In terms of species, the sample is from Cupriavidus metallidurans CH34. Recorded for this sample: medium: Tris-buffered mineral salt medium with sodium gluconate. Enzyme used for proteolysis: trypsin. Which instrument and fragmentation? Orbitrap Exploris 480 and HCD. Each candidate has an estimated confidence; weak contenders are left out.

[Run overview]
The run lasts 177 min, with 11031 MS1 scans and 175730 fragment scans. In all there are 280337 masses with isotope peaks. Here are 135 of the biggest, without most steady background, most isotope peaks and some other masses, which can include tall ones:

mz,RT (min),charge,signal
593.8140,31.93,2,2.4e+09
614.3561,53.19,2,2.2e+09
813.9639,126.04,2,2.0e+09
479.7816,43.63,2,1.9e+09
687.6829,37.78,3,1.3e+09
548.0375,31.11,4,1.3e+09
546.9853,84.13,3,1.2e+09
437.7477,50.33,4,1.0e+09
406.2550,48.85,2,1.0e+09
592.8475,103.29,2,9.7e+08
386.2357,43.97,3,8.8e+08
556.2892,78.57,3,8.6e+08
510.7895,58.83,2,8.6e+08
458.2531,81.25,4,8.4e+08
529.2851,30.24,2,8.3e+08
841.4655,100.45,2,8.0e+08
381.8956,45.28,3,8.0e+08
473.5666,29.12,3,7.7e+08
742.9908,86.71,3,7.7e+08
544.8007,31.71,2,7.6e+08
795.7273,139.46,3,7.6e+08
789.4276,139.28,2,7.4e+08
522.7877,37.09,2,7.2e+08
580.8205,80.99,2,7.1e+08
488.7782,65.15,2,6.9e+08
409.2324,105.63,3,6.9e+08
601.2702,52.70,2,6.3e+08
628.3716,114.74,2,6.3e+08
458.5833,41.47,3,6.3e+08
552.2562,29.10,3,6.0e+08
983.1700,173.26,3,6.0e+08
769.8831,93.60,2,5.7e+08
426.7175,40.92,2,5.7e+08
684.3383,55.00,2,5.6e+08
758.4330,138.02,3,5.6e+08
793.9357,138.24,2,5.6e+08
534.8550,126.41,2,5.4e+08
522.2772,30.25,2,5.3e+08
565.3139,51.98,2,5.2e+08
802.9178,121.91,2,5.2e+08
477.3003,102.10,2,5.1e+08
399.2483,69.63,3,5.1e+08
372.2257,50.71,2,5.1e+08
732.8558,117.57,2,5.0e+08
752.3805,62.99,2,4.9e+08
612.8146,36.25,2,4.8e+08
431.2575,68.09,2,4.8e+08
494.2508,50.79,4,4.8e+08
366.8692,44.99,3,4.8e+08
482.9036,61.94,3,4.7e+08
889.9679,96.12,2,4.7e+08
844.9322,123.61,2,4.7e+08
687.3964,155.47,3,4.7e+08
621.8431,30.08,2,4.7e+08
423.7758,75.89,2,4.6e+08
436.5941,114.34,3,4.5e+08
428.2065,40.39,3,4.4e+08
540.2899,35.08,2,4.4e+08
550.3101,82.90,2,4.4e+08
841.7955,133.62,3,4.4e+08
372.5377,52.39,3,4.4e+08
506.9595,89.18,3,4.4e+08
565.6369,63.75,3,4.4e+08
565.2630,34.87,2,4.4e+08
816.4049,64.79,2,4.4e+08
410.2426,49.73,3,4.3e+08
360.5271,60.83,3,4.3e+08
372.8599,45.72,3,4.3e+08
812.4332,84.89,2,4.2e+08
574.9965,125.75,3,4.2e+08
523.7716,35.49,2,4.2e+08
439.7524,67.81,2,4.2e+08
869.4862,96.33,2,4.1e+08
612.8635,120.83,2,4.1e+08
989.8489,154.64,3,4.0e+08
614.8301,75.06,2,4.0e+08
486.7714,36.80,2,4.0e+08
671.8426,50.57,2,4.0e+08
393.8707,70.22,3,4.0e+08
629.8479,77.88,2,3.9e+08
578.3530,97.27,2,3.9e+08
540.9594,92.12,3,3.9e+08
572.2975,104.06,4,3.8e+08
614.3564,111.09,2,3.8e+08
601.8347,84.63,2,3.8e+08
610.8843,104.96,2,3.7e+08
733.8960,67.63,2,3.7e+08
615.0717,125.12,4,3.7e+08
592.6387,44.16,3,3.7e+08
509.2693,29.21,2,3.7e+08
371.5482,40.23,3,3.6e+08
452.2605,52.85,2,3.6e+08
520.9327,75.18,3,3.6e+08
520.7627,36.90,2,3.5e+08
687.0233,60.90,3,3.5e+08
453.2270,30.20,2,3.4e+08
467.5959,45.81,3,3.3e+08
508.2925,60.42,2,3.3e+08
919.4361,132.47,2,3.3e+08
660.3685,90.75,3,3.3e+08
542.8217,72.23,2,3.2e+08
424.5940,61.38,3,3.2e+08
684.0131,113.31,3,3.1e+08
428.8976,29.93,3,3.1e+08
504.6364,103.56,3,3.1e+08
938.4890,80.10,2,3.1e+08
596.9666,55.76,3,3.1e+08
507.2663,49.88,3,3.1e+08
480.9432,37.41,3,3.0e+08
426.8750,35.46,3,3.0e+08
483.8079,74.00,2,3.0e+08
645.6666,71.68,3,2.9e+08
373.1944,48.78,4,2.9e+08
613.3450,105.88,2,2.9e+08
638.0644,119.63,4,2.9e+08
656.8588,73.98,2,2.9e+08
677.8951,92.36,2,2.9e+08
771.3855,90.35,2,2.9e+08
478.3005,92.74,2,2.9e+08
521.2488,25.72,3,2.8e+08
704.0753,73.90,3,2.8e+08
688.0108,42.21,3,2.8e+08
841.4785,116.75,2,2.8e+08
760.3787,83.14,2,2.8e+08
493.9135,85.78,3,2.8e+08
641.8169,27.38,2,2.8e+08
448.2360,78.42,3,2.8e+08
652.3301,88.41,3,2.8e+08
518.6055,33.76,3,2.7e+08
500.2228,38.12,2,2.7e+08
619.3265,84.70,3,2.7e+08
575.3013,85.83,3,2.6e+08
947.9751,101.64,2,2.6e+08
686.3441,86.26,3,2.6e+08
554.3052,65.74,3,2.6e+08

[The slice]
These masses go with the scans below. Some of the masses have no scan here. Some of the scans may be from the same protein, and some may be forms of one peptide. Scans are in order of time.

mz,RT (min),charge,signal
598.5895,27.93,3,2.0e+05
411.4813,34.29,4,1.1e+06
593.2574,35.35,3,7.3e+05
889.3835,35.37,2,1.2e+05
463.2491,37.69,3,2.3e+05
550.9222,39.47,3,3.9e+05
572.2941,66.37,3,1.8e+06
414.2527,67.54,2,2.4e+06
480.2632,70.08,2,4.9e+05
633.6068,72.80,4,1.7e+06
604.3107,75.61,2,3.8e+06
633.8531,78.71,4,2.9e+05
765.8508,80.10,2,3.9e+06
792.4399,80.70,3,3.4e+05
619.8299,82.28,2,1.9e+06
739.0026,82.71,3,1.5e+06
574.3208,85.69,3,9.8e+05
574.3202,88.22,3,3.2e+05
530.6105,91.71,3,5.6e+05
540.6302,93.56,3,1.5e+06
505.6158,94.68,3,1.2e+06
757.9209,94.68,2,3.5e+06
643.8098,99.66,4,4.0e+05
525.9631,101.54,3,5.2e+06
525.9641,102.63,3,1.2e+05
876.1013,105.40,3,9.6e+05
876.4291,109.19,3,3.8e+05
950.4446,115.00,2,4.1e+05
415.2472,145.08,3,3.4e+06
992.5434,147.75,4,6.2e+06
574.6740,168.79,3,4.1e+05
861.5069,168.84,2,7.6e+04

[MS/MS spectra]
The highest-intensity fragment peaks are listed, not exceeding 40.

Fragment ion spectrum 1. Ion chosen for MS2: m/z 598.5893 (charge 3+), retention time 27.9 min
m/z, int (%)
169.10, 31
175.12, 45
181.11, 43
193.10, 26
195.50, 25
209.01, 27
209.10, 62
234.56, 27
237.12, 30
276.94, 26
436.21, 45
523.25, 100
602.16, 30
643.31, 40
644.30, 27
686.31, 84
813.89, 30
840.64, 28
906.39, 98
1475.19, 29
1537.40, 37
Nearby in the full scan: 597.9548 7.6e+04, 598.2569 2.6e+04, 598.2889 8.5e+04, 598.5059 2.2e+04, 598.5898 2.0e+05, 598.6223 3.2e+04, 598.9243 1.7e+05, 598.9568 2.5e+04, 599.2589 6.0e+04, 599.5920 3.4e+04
Interpreted peaks:
175.12 → y1
181.11 → a2
209.10 → b2
436.21 → y4
523.25 → y5
686.31 → y6
906.39 → y8
Peptide call: AHPGNM(ox)TYGYYSSSSR (good, 90%)
Protein: Extra-cytoplasmic solute receptor (bug, Q1LFG7)

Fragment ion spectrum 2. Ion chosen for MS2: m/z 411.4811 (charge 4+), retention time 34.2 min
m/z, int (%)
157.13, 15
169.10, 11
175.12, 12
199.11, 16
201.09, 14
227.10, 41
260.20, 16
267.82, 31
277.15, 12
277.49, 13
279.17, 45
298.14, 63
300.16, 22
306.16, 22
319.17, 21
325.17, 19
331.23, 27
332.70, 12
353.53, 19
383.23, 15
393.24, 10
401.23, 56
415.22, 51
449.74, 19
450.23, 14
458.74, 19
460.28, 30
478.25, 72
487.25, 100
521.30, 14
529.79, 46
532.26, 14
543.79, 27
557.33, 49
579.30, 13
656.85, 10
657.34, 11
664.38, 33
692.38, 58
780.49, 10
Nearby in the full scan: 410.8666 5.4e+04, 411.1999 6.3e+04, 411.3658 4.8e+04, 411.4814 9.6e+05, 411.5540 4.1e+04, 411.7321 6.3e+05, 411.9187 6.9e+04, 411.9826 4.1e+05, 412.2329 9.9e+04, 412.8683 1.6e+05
Interpreted peaks:
199.11 → internal-PE-CO
201.09 → internal-EA
227.10 → internal-PE
260.20 → y2
277.15 → b7^3
279.17 → y5^2
298.14 → internal-PEA
306.16 → b8^3
325.17 → b9^3
331.23 → y3
393.24 → b3
415.22 → b7^2
449.74 → b8-H2O^2
450.23 → b8-NH3^2
458.74 → b8^2
460.28 → y4
478.25 → b9-H2O^2
487.25 → b9^2
543.79 → b10^2
557.33 → y5
579.30 → b5
656.85 → b12^2
692.38 → b6
Peptide call: VRHEGIHSGLPEAIK (firm, 99%)
Protein: Carbon monoxide dehydrogenase accessory protein (coxI, Q1LRI1)

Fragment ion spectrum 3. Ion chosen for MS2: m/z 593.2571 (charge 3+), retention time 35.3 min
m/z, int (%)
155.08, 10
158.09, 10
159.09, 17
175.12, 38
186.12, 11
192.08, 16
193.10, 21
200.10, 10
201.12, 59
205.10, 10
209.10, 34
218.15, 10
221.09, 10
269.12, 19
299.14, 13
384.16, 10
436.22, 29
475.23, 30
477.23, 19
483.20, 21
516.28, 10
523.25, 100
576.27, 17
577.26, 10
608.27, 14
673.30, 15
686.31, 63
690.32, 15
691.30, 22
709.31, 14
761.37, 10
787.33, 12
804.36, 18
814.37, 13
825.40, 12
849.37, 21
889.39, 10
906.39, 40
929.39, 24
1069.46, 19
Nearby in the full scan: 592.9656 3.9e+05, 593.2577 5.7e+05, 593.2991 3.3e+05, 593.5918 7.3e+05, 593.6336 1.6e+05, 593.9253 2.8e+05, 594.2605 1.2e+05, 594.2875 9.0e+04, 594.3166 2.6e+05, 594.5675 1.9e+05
Compared with scan 1, the neutral mass is about 16.00 Da lighter. The peaks in common include scan 1's b2, y1, y4, y5, y6 and y8.
Interpreted peaks:
155.08 → internal-PG
158.09 → y1-NH3
175.12 → y1
193.10 → internal-YG-CO
209.10 → b2
221.09 → internal-YG
269.12 → internal-PGN
384.16 → internal-YGY
436.22 → y4
477.23 → b5
523.25 → y5
608.27 → b6
686.31 → y6
691.30 → b7-H2O
709.31 → b7
849.37 → y7
889.39 → precursor^2
906.39 → y8
929.39 → b9
1069.46 → y9
Peptide call: AHPGNMTYGYYSSSSR (firm, 99%)
Protein: Extra-cytoplasmic solute receptor (bug, Q1LFG7)

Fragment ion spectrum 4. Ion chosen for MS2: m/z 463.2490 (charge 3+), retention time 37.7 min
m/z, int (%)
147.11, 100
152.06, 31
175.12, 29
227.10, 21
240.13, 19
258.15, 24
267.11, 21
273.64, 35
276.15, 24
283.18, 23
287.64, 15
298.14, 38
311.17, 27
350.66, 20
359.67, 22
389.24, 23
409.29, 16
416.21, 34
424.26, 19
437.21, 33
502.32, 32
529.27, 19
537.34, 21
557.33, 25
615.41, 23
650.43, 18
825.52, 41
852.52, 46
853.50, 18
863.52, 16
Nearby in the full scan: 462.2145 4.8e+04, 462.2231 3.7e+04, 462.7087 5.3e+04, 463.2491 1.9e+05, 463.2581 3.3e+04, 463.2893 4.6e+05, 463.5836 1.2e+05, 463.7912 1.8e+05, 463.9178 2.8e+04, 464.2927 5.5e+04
Compared with scan 2, the neutral mass is about 255.17 Da lighter. The peaks in common include scan 2's y5. Shifted by that mass, divided by the ion's charge: that scan's b6 to 437.21 (b4 here), b7^2 to 287.64 (b5^2 here), b9^2 to 359.67 (b7^2 here), b10^2 to 416.21 (b8^2 here), b12^2 to 529.27 (b10^2 here).
Interpreted peaks:
147.11 → y1
240.13 → internal-SGL-H2O
258.15 → internal-SGL
267.11 → b2
287.64 → b5^2
298.14 → internal-PEA
350.66 → b7-H2O^2
359.67 → b7^2
416.21 → b8^2
437.21 → b4
529.27 → b10^2
557.33 → y5
Peptide call: HEGIHSGLPEAIK (firm, 99%)
Protein: Carbon monoxide dehydrogenase accessory protein (coxI, Q1LRI1)

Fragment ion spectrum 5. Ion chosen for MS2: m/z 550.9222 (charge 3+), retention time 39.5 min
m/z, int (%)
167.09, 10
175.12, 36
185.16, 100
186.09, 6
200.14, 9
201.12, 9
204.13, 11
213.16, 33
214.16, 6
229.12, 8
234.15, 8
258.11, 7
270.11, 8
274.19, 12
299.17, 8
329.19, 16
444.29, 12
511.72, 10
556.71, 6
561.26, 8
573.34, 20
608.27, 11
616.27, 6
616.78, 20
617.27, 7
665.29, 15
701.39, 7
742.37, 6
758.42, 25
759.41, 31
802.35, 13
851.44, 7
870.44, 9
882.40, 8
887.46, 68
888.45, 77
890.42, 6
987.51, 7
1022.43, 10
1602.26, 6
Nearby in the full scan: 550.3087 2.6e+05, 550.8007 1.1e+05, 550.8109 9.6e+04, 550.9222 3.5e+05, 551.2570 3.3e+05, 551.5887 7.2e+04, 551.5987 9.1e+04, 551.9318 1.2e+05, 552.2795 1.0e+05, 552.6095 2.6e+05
Interpreted peaks: no ion series assigned
Peptide call: no reliable match
Some peaks fit a peptide that may have been co-isolated: LVEGQEAVVR (2+), giving y1 175.12, b2 213.16, y2 274.19, y4 444.29, y5 573.34, y6 701.39, y7 758.42, y8 887.46

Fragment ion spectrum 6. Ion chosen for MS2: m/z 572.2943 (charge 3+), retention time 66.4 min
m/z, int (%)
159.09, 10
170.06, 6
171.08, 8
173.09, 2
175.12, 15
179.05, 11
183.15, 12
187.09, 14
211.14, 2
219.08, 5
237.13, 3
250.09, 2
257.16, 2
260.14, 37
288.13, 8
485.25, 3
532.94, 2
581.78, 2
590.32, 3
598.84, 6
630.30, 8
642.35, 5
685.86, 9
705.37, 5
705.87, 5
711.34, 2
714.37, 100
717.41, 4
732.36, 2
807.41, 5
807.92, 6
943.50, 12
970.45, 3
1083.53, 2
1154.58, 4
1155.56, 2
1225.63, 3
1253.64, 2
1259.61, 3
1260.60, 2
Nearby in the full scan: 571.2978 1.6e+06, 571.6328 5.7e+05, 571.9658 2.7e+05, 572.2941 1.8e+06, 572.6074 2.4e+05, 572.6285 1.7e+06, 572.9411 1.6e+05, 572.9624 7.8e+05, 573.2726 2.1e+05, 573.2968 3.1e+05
Interpreted peaks:
159.09 → Imm-W
175.12 → y1
257.16 → y2-NH3
260.14 → a2
288.13 → b2
590.32 → y11-NH3^2
598.84 → y11^2
642.35 → y12^2
685.86 → y13^2
705.37 → y14-H2O^2
705.87 → y14-NH3^2
714.37 → y14^2
717.41 → y7
807.41 → y15^2
943.50 → y9
Peptide call: TWGSSPRPEGAMLAVR (firm, 99%)
Protein: Carbon monoxide dehydrogenase accessory protein (coxI, Q1LRI1)

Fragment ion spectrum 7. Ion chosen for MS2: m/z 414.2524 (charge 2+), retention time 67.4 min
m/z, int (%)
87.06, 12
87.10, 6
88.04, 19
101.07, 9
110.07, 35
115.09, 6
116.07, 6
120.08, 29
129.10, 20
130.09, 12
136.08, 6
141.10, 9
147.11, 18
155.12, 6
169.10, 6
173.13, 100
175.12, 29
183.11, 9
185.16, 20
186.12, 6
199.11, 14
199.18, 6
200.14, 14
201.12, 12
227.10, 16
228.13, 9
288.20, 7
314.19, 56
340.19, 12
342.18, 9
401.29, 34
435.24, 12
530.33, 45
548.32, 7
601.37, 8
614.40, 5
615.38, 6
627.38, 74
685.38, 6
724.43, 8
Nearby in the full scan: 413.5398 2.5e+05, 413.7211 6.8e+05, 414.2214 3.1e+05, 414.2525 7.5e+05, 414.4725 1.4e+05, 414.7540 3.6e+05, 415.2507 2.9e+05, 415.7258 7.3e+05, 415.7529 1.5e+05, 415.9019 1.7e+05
Interpreted peaks:
173.13 → a2
175.12 → y1
183.11 → b2-H2O
199.11 → internal-PE-CO
201.12 → b2
227.10 → internal-PE
288.20 → y2
314.19 → y5^2
340.19 → internal-LPE
401.29 → y3
530.33 → y4
627.38 → y5
Peptide call: SLPELIR (tentative, 60%); SLPEIIR (speculative, 30%)
Mass alone cannot separate the I and L versions.
Protein: Extra-cytoplasmic solute receptor (bug, Q1LFG7)

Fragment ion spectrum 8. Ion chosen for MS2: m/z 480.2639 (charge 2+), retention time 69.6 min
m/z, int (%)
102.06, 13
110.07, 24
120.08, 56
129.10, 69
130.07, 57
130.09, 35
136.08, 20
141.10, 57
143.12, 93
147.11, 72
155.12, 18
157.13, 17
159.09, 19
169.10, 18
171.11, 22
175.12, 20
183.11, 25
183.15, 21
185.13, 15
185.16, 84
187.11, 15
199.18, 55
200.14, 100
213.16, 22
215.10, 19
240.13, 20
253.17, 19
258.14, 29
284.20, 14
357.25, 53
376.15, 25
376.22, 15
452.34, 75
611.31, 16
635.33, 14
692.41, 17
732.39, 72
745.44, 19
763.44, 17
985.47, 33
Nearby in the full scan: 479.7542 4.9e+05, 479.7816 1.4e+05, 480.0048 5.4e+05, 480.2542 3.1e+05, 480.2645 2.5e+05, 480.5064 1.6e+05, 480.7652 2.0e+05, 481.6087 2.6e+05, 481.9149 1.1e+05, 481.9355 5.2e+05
Interpreted peaks:
129.10 → y1-H2O
130.09 → y1-NH3
136.08 → Imm-Y
147.11 → y1
200.14 → a2
357.25 → y3
376.15 → internal-PYD
635.33 → y5
732.39 → y6
Peptide call: NLPYDPIK (tentative, 50%); NLPYDPLK (tentative, 50%)
Mass alone cannot separate the I and L versions.
Protein: Extra-cytoplasmic solute receptor (bug, Q1LFG7)

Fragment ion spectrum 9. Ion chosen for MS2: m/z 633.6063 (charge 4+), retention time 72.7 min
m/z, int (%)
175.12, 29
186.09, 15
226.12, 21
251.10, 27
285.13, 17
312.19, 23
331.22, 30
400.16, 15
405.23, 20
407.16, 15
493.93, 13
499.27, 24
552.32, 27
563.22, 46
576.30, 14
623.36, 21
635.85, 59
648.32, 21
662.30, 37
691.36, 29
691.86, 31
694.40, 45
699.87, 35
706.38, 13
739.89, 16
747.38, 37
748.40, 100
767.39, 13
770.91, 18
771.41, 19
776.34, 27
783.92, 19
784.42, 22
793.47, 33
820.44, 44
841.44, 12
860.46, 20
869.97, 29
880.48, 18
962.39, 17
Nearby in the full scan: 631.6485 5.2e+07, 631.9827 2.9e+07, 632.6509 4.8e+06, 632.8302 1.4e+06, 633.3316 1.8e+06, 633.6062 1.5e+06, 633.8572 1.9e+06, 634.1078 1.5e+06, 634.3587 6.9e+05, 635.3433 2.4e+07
Interpreted peaks:
175.12 → b3-H2O^2
186.09 → internal-GAG
226.12 → internal-PGA
312.19 → b6^2
552.32 → b5
576.30 → y6
623.36 → b6
694.40 → b7
706.38 → y15^2
770.91 → y16^2
771.41 → y16^2 iso1
793.47 → b8
820.44 → y17^2
869.97 → y18^2
Peptide call: RLPANAAVVVENRPGAGGIIGTEAAK (good, 90%)
Protein: Extra-cytoplasmic solute receptor (bug, Q1LFG7)
Probable second peptide in the scan: HFDYVNADAPQGGTLTLANPDRR (4+), giving b2 285.13, y2 331.22, b3 400.16, b4 563.22, b5 662.30, b6 776.34

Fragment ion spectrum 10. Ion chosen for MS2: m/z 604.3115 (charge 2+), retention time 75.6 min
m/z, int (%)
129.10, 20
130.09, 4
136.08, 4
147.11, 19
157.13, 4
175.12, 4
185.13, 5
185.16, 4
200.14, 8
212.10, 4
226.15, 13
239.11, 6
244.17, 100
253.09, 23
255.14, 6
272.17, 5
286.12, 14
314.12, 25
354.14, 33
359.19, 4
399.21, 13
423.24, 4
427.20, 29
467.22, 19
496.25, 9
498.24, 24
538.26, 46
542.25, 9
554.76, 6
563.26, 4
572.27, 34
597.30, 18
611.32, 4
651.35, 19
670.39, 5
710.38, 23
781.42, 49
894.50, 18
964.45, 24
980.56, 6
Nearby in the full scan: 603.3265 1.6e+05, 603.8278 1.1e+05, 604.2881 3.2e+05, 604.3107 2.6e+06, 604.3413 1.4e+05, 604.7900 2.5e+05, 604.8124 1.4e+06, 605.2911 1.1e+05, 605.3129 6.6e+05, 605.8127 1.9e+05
Interpreted peaks:
129.10 → y1-H2O
130.09 → y1-NH3
147.11 → y1
157.13 → internal-IA-CO
185.13 → internal-IA
226.15 → y2-H2O
239.11 → internal-TH
244.17 → y2
253.09 → internal-HD
286.12 → a3
314.12 → b3
354.14 → internal-THD
359.19 → y3
399.21 → a4
423.24 → internal-ALTH
427.20 → b4
467.22 → internal-LTHD
496.25 → y4
498.24 → b5
597.30 → y5
611.32 → b6
710.38 → y6
781.42 → y7
894.50 → y8
964.45 → b9
Peptide call: C(pyrocam)AVIALTHDPK (fair, 70%)
Protein: Carbon monoxide dehydrogenase accessory protein (coxI, Q1LRI1), if the peptide is right

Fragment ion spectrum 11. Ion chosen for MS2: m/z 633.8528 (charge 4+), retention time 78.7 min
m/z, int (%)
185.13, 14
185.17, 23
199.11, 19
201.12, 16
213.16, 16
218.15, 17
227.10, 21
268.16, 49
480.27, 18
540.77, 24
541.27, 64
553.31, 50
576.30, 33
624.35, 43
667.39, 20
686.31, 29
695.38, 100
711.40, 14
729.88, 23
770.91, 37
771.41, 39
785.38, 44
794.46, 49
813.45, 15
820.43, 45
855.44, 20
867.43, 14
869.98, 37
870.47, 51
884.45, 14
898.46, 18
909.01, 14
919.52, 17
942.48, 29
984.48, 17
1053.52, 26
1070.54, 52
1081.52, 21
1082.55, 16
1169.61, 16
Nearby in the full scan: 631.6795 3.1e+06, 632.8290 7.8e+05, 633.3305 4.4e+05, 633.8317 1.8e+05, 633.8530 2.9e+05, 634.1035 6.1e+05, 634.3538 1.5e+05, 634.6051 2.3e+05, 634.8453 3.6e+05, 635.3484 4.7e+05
Relative to scan 9, the neutral mass is about 0.99 Da heavier. Recurring here: that scan's y6, y16^2, y17^2 and y18^2. Shifted by that mass: scan 9's b5 to 553.31, b6 to 624.35, b7 to 695.38, b8 to 794.46.
Interpreted peaks:
201.12 → y2-NH3
218.15 → y2
553.31 → b5
576.30 → y6
624.35 → b6
667.39 → a7
695.38 → b7
770.91 → y16^2
771.41 → y16^2 iso1
794.46 → b8
820.43 → y17^2
869.98 → y18^2
919.52 → y19^2
Peptide call: RLPAN(deam)AAVVVENRPGAGGIIGTEAAK (good, 85%)
Protein: Extra-cytoplasmic solute receptor (bug, Q1LFG7)

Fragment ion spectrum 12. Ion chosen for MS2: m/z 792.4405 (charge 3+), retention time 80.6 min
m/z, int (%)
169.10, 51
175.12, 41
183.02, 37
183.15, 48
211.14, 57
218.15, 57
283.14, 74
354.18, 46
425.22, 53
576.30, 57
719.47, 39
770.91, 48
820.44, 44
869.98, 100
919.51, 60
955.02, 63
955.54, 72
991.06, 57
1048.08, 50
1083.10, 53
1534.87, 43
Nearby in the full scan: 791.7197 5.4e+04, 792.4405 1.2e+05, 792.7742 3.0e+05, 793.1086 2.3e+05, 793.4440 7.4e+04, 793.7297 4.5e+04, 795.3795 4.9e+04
Compared with scan 9, the neutral mass is about 156.10 Da lighter. The peaks in common include that scan's y6, y16^2, y17^2 and y18^2.
Interpreted peaks:
169.10 → internal-PA
183.15 → a2
211.14 → b2
218.15 → y2
283.14 → internal-PAN
354.18 → internal-PANA
425.22 → internal-PANAA
576.30 → y6
770.91 → y16^2
820.44 → y17^2
869.98 → y18^2
919.51 → y19^2
955.02 → y20^2
1083.10 → y23^2
Peptide call: LPANAAVVVENRPGAGGIIGTEAAK (good, 90%)
Protein: Extra-cytoplasmic solute receptor (bug, Q1LFG7)

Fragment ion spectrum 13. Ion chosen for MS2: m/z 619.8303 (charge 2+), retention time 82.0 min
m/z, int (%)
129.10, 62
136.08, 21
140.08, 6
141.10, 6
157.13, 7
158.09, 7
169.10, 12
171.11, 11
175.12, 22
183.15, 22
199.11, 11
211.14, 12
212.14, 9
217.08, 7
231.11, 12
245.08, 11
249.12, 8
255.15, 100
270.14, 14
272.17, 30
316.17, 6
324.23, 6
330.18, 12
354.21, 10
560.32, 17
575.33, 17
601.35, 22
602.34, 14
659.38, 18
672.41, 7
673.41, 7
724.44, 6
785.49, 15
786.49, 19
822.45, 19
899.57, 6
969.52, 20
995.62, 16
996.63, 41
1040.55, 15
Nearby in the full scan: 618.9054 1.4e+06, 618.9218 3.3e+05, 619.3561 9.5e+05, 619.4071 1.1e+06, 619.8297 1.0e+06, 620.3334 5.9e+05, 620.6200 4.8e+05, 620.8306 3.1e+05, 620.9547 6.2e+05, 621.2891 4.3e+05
Interpreted peaks:
136.08 → Imm-Y
158.09 → y1-NH3
171.11 → a2
175.12 → y1
199.11 → b2
270.14 → b3
316.17 → internal-PAF
560.32 → y6
659.38 → y7
822.45 → y8
969.52 → y9
1040.55 → y10
Peptide call: TPAFYVGALGSR (firm, 99%)
Protein: Carbon monoxide dehydrogenase accessory protein (coxI, Q1LRI1)

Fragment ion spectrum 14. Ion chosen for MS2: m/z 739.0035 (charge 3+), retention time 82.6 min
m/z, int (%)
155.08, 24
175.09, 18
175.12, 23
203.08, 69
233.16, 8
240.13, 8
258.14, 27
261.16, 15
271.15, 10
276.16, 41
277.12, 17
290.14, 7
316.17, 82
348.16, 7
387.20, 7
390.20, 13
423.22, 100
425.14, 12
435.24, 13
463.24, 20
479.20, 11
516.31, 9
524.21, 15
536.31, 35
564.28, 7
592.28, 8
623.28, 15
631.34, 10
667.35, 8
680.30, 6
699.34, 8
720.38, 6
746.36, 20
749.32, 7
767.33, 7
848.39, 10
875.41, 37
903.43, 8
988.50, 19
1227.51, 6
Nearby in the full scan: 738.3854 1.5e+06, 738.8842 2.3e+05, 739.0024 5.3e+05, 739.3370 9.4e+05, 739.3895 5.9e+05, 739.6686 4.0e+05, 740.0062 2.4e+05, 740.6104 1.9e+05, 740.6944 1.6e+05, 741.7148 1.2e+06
Interpreted peaks:
175.12 → y1
290.14 → y2
316.17 → y5^2
425.14 → b4
516.31 → y4
524.21 → b5
623.28 → b6
631.34 → y5
680.30 → b7
746.36 → y6
749.32 → b8-H2O
767.33 → b8
848.39 → b9-H2O
875.41 → y7
988.50 → y8
1227.51 → b13
Peptide call: DDGHVVGSVSGGC(cam)IEDDIIDR (firm, 99%)
Protein: Carbon monoxide dehydrogenase accessory protein (coxI, Q1LRI1)

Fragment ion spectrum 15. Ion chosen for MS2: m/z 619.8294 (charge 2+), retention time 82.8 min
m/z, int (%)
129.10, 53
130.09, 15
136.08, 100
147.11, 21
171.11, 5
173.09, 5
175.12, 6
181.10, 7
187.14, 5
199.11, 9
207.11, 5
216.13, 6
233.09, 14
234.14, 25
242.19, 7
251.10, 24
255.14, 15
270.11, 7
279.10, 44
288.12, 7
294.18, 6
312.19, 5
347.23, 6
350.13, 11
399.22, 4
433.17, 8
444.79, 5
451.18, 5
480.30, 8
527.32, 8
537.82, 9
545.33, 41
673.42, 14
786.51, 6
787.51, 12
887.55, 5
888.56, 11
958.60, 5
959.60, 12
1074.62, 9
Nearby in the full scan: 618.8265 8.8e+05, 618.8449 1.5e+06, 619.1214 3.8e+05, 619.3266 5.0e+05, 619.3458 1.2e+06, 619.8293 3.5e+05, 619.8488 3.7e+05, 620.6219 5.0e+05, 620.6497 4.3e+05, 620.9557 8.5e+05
Interpreted peaks:
136.08 → Imm-Y
171.11 → a2
175.12 → y1
181.10 → b2-H2O
199.11 → b2
Peptide call: TPAFYVGALGSR (tentative, 45%); KVEAYDVTVSK (speculative, 10%)
More than one peptide fits the precursor and some of the fragments.
Protein: Carbon monoxide dehydrogenase accessory protein (coxI, Q1LRI1), if the peptide is right

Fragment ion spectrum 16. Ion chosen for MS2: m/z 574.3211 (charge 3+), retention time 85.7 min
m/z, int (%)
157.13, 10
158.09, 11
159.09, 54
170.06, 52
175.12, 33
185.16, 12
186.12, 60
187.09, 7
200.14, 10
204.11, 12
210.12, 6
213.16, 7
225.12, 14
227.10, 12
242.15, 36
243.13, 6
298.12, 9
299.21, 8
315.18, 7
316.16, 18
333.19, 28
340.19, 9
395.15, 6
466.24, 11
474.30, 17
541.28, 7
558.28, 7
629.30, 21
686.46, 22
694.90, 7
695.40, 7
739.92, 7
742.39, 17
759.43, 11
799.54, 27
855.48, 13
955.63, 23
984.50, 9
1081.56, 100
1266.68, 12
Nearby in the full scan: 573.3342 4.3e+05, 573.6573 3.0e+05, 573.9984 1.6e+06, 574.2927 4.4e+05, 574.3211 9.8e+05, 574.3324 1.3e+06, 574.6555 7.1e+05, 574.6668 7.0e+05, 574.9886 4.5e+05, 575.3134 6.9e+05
Interpreted peaks:
158.09 → y1-NH3
159.09 → Imm-W
175.12 → y1
298.12 → b2-NH3
474.30 → y4
686.46 → y6
694.90 → y13-H2O^2
695.40 → y13-NH3^2
799.54 → y7
955.63 → y9
Peptide call: WQQEGHGVLLVTVVR (good, 90%)
Protein: Carbon monoxide dehydrogenase accessory protein (coxI, Q1LRI1)
Probable second peptide in the scan: IQVLGKPEILYYQR (3+), giving b2 242.15, y3 466.24, y4 629.30, y5 742.39, y6 855.48, y8 1081.56, y10 1266.68

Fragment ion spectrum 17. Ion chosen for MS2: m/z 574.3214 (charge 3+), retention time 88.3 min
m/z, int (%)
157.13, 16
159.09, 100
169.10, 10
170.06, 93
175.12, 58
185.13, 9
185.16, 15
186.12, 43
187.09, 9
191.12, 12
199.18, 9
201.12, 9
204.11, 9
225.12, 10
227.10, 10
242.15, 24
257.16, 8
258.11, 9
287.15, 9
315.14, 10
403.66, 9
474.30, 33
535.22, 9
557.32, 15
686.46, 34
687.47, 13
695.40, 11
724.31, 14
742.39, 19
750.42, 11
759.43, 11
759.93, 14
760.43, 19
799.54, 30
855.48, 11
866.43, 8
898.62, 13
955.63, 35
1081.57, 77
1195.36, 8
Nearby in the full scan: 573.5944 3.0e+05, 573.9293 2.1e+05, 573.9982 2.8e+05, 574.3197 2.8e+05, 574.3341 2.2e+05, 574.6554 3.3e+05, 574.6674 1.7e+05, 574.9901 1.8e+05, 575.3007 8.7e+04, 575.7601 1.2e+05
The same precursor as scan 16, but 3 min later. The peaks in common include that scan's y1, y4, y6, y7 and y9.
Interpreted peaks:
159.09 → Imm-W
175.12 → y1
201.12 → internal-VT
257.16 → y2-NH3
258.11 → internal-QE
287.15 → a2
315.14 → b2
403.66 → b7-NH3^2
474.30 → y4
686.46 → y6
695.40 → y13-NH3^2
759.43 → y14-NH3^2
759.93 → y14-NH3^2 iso1
760.43 → y14-NH3^2 iso2
799.54 → y7
898.62 → y8
955.63 → y9
Peptide call: WQQEGHGVLLVTVVR (firm, 99%)
Protein: Carbon monoxide dehydrogenase accessory protein (coxI, Q1LRI1)

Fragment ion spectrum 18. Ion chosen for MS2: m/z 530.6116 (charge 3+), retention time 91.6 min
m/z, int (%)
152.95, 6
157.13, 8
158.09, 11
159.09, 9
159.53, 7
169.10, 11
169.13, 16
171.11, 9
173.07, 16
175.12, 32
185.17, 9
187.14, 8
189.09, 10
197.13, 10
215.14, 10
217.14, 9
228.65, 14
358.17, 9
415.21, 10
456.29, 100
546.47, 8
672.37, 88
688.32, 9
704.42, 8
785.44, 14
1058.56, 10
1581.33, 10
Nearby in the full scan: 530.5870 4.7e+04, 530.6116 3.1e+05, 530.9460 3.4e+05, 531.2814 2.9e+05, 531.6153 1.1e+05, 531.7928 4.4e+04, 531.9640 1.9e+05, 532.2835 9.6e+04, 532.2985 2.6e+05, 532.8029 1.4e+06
Interpreted peaks:
158.09 → y1-NH3
169.10 → internal-PA
175.12 → y1
187.14 → internal-TL-CO
189.09 → internal-ST
197.13 → internal-TL-H2O
215.14 → internal-TL
228.65 → y4^2
415.21 → b4-H2O
456.29 → y4
672.37 → y6
785.44 → y7
1058.56 → y10
Peptide call: MSTLVSDAISEPAIR (good, 90%)
Protein: Extra-cytoplasmic solute receptor (bug, Q1LFG7)

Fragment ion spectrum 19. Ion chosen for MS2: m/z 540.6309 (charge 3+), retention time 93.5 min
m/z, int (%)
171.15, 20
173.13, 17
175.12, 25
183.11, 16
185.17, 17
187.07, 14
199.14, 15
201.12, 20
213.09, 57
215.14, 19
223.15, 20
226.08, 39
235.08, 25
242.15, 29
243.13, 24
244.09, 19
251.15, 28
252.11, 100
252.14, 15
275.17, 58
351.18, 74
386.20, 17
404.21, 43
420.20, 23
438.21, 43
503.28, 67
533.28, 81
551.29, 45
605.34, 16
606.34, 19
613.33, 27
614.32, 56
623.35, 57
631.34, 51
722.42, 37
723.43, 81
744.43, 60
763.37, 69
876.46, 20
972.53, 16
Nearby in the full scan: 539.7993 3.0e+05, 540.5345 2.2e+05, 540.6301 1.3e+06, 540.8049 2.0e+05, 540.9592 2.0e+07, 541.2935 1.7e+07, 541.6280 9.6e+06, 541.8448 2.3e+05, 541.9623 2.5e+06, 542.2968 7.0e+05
Interpreted peaks:
187.07 → internal-EG
201.12 → y2-NH3
213.09 → internal-PD
235.08 → b2-NH3
242.15 → internal-LQ
252.11 → b2
275.17 → y3
351.18 → b3
386.20 → y4-H2O
404.21 → y4
420.20 → b4-H2O
438.21 → b4
503.28 → y5
533.28 → b5-H2O
551.29 → b5
613.33 → y6-H2O
614.32 → y6-NH3
631.34 → y6
744.43 → y7
763.37 → b7
876.46 → b8
972.53 → y9
Peptide call: NHVSLPDILQVEGAK (firm, 99%)
Protein: Carbon monoxide dehydrogenase accessory protein (coxI, Q1LRI1)

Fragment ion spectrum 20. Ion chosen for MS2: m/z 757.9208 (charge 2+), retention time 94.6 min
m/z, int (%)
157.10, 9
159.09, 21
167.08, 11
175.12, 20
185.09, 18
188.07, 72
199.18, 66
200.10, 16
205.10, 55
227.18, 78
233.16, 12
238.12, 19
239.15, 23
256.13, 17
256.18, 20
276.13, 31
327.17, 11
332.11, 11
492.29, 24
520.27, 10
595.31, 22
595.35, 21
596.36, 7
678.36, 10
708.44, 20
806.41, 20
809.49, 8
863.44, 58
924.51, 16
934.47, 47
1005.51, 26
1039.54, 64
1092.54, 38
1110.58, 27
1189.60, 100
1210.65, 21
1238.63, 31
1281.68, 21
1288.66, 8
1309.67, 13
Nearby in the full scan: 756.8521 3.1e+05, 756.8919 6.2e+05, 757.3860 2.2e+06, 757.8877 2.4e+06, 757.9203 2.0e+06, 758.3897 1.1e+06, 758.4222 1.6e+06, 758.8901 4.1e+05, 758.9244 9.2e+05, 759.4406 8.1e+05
Interpreted peaks:
157.10 → internal-PS-CO
167.08 → internal-PS-H2O
175.12 → y1
185.09 → internal-PS
199.18 → a2
200.10 → internal-AAG
227.18 → b2
238.12 → internal-PSA-H2O
256.13 → internal-PSA
327.17 → internal-PSAA
492.29 → y4
678.36 → y6
806.41 → y8
863.44 → y9
934.47 → y10
1005.51 → y11
1092.54 → y12
1189.60 → y13
1288.66 → y14
Peptide call: LIVPSAAGGAADFVAR (firm, 99%)
Protein: Extra-cytoplasmic solute receptor (bug, Q1LFG7)

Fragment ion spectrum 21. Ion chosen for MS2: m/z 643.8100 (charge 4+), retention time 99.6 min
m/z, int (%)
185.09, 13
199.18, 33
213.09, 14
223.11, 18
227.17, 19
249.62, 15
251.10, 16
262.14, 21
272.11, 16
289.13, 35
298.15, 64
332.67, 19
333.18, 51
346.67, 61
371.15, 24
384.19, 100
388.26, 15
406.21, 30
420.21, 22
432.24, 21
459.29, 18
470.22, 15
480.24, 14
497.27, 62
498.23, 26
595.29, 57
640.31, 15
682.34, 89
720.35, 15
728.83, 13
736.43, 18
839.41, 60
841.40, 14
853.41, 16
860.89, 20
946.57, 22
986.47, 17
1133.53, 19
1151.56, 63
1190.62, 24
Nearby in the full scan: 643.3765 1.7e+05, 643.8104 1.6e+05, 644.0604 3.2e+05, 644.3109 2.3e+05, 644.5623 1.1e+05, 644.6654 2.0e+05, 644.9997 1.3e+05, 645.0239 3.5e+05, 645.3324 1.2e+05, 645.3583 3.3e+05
Interpreted peaks: no ion series assigned
Peptide call: unknown

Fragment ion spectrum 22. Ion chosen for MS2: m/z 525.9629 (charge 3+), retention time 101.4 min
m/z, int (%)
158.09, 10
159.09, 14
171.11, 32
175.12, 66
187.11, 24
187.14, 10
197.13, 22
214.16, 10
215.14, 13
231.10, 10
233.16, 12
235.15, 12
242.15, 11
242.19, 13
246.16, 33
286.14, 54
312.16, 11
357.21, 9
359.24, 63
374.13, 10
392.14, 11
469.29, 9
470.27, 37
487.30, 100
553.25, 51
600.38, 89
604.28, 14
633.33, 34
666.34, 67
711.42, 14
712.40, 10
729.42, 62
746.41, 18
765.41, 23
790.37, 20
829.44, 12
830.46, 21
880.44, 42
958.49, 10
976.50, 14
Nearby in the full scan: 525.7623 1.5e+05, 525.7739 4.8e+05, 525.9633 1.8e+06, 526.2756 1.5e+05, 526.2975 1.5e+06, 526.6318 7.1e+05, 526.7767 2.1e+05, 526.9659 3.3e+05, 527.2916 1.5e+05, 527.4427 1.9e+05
Interpreted peaks:
158.09 → y1-NH3
175.12 → y1
187.14 → internal-LT-CO
197.13 → internal-LT-H2O
215.14 → internal-LT
231.10 → internal-TE
242.19 → b2
246.16 → y2
359.24 → y3
374.13 → internal-EFD-H2O
392.14 → internal-EFD
469.29 → y4-H2O
470.27 → y4-NH3
487.30 → y4
600.38 → y5
633.33 → b5
711.42 → y6-H2O
712.40 → y6-NH3
729.42 → y6
746.41 → b6
829.44 → b7-H2O
830.46 → y7
958.49 → b8-H2O
976.50 → b8
Peptide call: LKEFDLTELQLAR (firm, 99%)
Protein: Carbon monoxide dehydrogenase accessory protein (coxI, Q1LRI1)
Probable second peptide in the scan: GLDVLAC(cam)FR (2+), giving b2 171.11, b3 286.14, y4 553.25, y5 666.34, y6 765.41, y7 880.44

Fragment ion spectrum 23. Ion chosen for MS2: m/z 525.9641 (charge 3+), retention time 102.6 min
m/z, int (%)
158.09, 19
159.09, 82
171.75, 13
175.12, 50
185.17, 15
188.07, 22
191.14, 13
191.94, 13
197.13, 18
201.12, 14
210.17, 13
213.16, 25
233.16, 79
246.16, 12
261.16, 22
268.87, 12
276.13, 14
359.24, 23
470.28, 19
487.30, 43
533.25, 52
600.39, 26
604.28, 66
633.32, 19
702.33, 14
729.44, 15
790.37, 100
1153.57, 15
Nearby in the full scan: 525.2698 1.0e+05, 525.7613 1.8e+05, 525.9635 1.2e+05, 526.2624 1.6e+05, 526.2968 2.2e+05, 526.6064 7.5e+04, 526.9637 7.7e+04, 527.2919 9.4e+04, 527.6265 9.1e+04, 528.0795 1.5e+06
Same precursor as scan 22. Shared peaks include that scan's b5, y1, y2, y3, y4, y5 and y6.
Interpreted peaks:
158.09 → y1-NH3
175.12 → y1
246.16 → y2
359.24 → y3
470.28 → y4-NH3
487.30 → y4
600.39 → y5
633.32 → b5
729.44 → y6
Peptide call: LKEFDLTELQLAR (firm, 99%)
Protein: Carbon monoxide dehydrogenase accessory protein (coxI, Q1LRI1)

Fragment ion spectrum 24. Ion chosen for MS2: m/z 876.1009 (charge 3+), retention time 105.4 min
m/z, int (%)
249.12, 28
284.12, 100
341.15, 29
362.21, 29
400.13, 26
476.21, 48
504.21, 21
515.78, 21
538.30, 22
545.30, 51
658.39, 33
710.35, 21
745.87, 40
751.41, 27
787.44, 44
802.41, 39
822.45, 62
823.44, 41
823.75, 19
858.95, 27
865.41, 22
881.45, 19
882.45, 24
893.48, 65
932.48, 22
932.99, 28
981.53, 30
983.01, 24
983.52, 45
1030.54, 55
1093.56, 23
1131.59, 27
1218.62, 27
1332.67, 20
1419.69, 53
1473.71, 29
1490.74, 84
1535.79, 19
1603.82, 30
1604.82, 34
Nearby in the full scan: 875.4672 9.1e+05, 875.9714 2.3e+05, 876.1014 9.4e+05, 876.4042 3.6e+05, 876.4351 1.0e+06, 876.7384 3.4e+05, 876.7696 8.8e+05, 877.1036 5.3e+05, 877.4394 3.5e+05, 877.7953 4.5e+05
Interpreted peaks:
249.12 → internal-TF
284.12 → internal-PAD
341.15 → internal-PADG
362.21 → internal-TFL
504.21 → internal-PADGY
515.78 → y9^2
538.30 → y4
710.35 → y13^2
745.87 → y14^2
751.41 → y6
802.41 → y15^2
822.45 → y7
858.95 → y16^2
893.48 → y8
932.48 → y17^2
932.99 → y17^2 iso1
983.01 → y18^2
983.52 → y18^2 iso1
1030.54 → y9
1131.59 → y10
1218.62 → y11
1332.67 → y12
1419.69 → y13
1473.71 → y14-NH3
1490.74 → y14
1603.82 → y15
1604.82 → y15 iso1
Peptide call: SAPADGYTFLIASNSTHAANVSLYR (firm, 99%)
Protein: Extra-cytoplasmic solute receptor (bug, Q1LFG7)

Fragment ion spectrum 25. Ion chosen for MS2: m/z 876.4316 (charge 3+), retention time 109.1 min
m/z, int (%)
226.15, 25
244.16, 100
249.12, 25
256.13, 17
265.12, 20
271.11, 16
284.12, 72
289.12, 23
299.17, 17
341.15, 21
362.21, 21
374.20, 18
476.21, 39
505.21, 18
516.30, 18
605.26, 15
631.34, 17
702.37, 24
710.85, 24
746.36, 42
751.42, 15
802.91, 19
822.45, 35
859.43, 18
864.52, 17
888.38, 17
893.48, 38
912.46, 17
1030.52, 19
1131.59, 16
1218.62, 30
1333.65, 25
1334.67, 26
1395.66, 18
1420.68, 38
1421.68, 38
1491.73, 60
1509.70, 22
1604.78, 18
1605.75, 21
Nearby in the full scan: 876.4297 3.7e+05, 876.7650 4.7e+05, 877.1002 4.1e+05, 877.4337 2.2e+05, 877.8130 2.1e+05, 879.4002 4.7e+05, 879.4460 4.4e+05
Relative to scan 24, this peptide measures about 0.99 Da heavier. Recurring here: that scan's y6, y7, y8, y10 and y11. Shifted by that mass, divided by the ion's charge: scan 24's y12 to 1333.65, y13 to 1420.68, y13^2 to 710.85, y14 to 1491.73, y14^2 to 746.36.
Interpreted peaks:
256.13 → b3
284.12 → internal-PAD
341.15 → internal-PADG
362.21 → internal-TFL
605.26 → internal-PADGYT
710.85 → y13^2
746.36 → y14^2
751.42 → y6
802.91 → y15^2
822.45 → y7
893.48 → y8
1131.59 → y10
1218.62 → y11
1333.65 → y12
1420.68 → y13
1421.68 → y13 iso1
1491.73 → y14
1604.78 → y15
Peptide call: SAPADGYTFLIASN(deam)STHAANVSLYR (good, 90%)
Protein: Extra-cytoplasmic solute receptor (bug, Q1LFG7)

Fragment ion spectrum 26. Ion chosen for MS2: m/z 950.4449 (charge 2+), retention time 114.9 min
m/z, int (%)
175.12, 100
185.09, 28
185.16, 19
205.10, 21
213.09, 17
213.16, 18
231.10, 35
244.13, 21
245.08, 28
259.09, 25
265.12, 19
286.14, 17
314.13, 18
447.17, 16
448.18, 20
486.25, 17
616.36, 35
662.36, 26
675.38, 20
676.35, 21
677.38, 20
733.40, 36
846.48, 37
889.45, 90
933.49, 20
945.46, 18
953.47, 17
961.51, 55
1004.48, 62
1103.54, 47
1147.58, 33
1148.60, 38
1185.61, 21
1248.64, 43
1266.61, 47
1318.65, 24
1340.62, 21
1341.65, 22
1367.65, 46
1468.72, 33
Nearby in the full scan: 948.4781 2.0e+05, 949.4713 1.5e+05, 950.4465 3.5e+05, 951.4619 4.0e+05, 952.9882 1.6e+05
Interpreted peaks:
175.12 → y1
231.10 → a2
259.09 → b2
662.36 → y6
733.40 → y7
846.48 → y8
961.51 → y9
1147.58 → y10
1248.64 → y11
Peptide call: EEYTETWDIAGVTMVR (firm, 99%)
Protein: Carbon monoxide dehydrogenase accessory protein (coxI, Q1LRI1)

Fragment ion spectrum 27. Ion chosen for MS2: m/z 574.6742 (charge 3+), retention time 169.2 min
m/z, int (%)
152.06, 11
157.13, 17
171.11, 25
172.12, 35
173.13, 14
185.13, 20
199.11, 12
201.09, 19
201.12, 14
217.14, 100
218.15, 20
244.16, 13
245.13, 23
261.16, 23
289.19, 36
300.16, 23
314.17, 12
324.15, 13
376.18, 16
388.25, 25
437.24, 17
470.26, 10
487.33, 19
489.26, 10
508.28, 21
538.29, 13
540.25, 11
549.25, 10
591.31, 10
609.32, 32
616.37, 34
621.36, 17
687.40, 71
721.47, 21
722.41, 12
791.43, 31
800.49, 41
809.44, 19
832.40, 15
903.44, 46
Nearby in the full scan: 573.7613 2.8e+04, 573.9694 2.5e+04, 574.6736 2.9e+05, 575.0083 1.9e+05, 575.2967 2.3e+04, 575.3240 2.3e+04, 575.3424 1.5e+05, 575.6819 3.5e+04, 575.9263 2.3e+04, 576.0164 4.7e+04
Interpreted peaks:
157.13 → internal-IA-CO
171.11 → a2
185.13 → internal-IA
199.11 → b2
201.09 → internal-AE
201.12 → y2-NH3
218.15 → y2
244.16 → y5^2
289.19 → y3
300.16 → internal-AEV
314.17 → internal-EIA
324.15 → internal-PPE
388.25 → y4
437.24 → internal-PPEI
487.33 → y5
508.28 → internal-PPEIA
538.29 → b5
591.31 → b6-H2O
609.32 → b6
616.37 → y6
621.36 → internal-PPEIAI
687.40 → y7
722.41 → b7
791.43 → b8-H2O
800.49 → y8
809.44 → b8
Peptide call: TPPEIAISILAEVVAAK (firm, 99%)
Protein: Carbon monoxide dehydrogenase accessory protein (coxI, Q1LRI1)

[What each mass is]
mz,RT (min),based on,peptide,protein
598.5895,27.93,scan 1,AHPGNM(ox)TYGYYSSSSR,bug
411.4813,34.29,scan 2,VRHEGIHSGLPEAIK,coxI
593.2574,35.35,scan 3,AHPGNMTYGYYSSSSR,bug
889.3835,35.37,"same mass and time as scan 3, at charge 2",AHPGNMTYGYYSSSSR,bug
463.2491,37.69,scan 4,HEGIHSGLPEAIK,coxI
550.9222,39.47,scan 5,unknown,-
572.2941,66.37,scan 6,TWGSSPRPEGAMLAVR,coxI
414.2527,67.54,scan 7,SLPELIR (I or L uncertain),bug
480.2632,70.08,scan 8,NLPYDPIK (I or L uncertain),bug
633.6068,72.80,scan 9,RLPANAAVVVENRPGAGGIIGTEAAK,bug
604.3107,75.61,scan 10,C(pyrocam)AVIALTHDPK (uncertain),"coxI, if the peptide is right"
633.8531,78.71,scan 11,RLPAN(deam)AAVVVENRPGAGGIIGTEAAK,bug
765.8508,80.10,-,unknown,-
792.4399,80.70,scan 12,LPANAAVVVENRPGAGGIIGTEAAK,bug
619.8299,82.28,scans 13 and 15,TPAFYVGALGSR,coxI
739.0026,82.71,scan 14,DDGHVVGSVSGGC(cam)IEDDIIDR,coxI
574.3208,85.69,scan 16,WQQEGHGVLLVTVVR,coxI
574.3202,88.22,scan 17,WQQEGHGVLLVTVVR,coxI
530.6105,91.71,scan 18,MSTLVSDAISEPAIR,bug
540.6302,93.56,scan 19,NHVSLPDILQVEGAK,coxI
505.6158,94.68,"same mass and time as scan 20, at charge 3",LIVPSAAGGAADFVAR,bug
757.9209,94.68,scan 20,LIVPSAAGGAADFVAR,bug
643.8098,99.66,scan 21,unknown,-
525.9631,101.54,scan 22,LKEFDLTELQLAR,coxI
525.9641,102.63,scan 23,LKEFDLTELQLAR,coxI
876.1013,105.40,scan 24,SAPADGYTFLIASNSTHAANVSLYR,bug
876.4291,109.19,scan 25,SAPADGYTFLIASN(deam)STHAANVSLYR,bug
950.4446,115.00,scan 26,EEYTETWDIAGVTMVR,coxI
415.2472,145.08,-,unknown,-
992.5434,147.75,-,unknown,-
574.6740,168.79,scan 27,TPPEIAISILAEVVAAK,coxI
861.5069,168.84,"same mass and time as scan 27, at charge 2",TPPEIAISILAEVVAAK,coxI

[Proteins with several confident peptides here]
- Scans 1, 3, 7, 8, 9, 11, 12, 18, 20, 24 and 25: 8 peptides of Extra-cytoplasmic solute receptor (bug, Q1LFG7). These scans cover residues 41-56, 65-123, 148-154, 158-173 and 275-289 of its 330 residues.
- Scans 2, 4, 6, 13, 14, 16, 17, 19, 22, 23, 26 and 27: 10 peptides of Carbon monoxide dehydrogenase accessory protein (coxI, Q1LRI1). These scans cover residues 12-78, 192-207, 245-256, 266-278 and 291-322 of its 345 residues. Scans 10 and 15 may belong here too.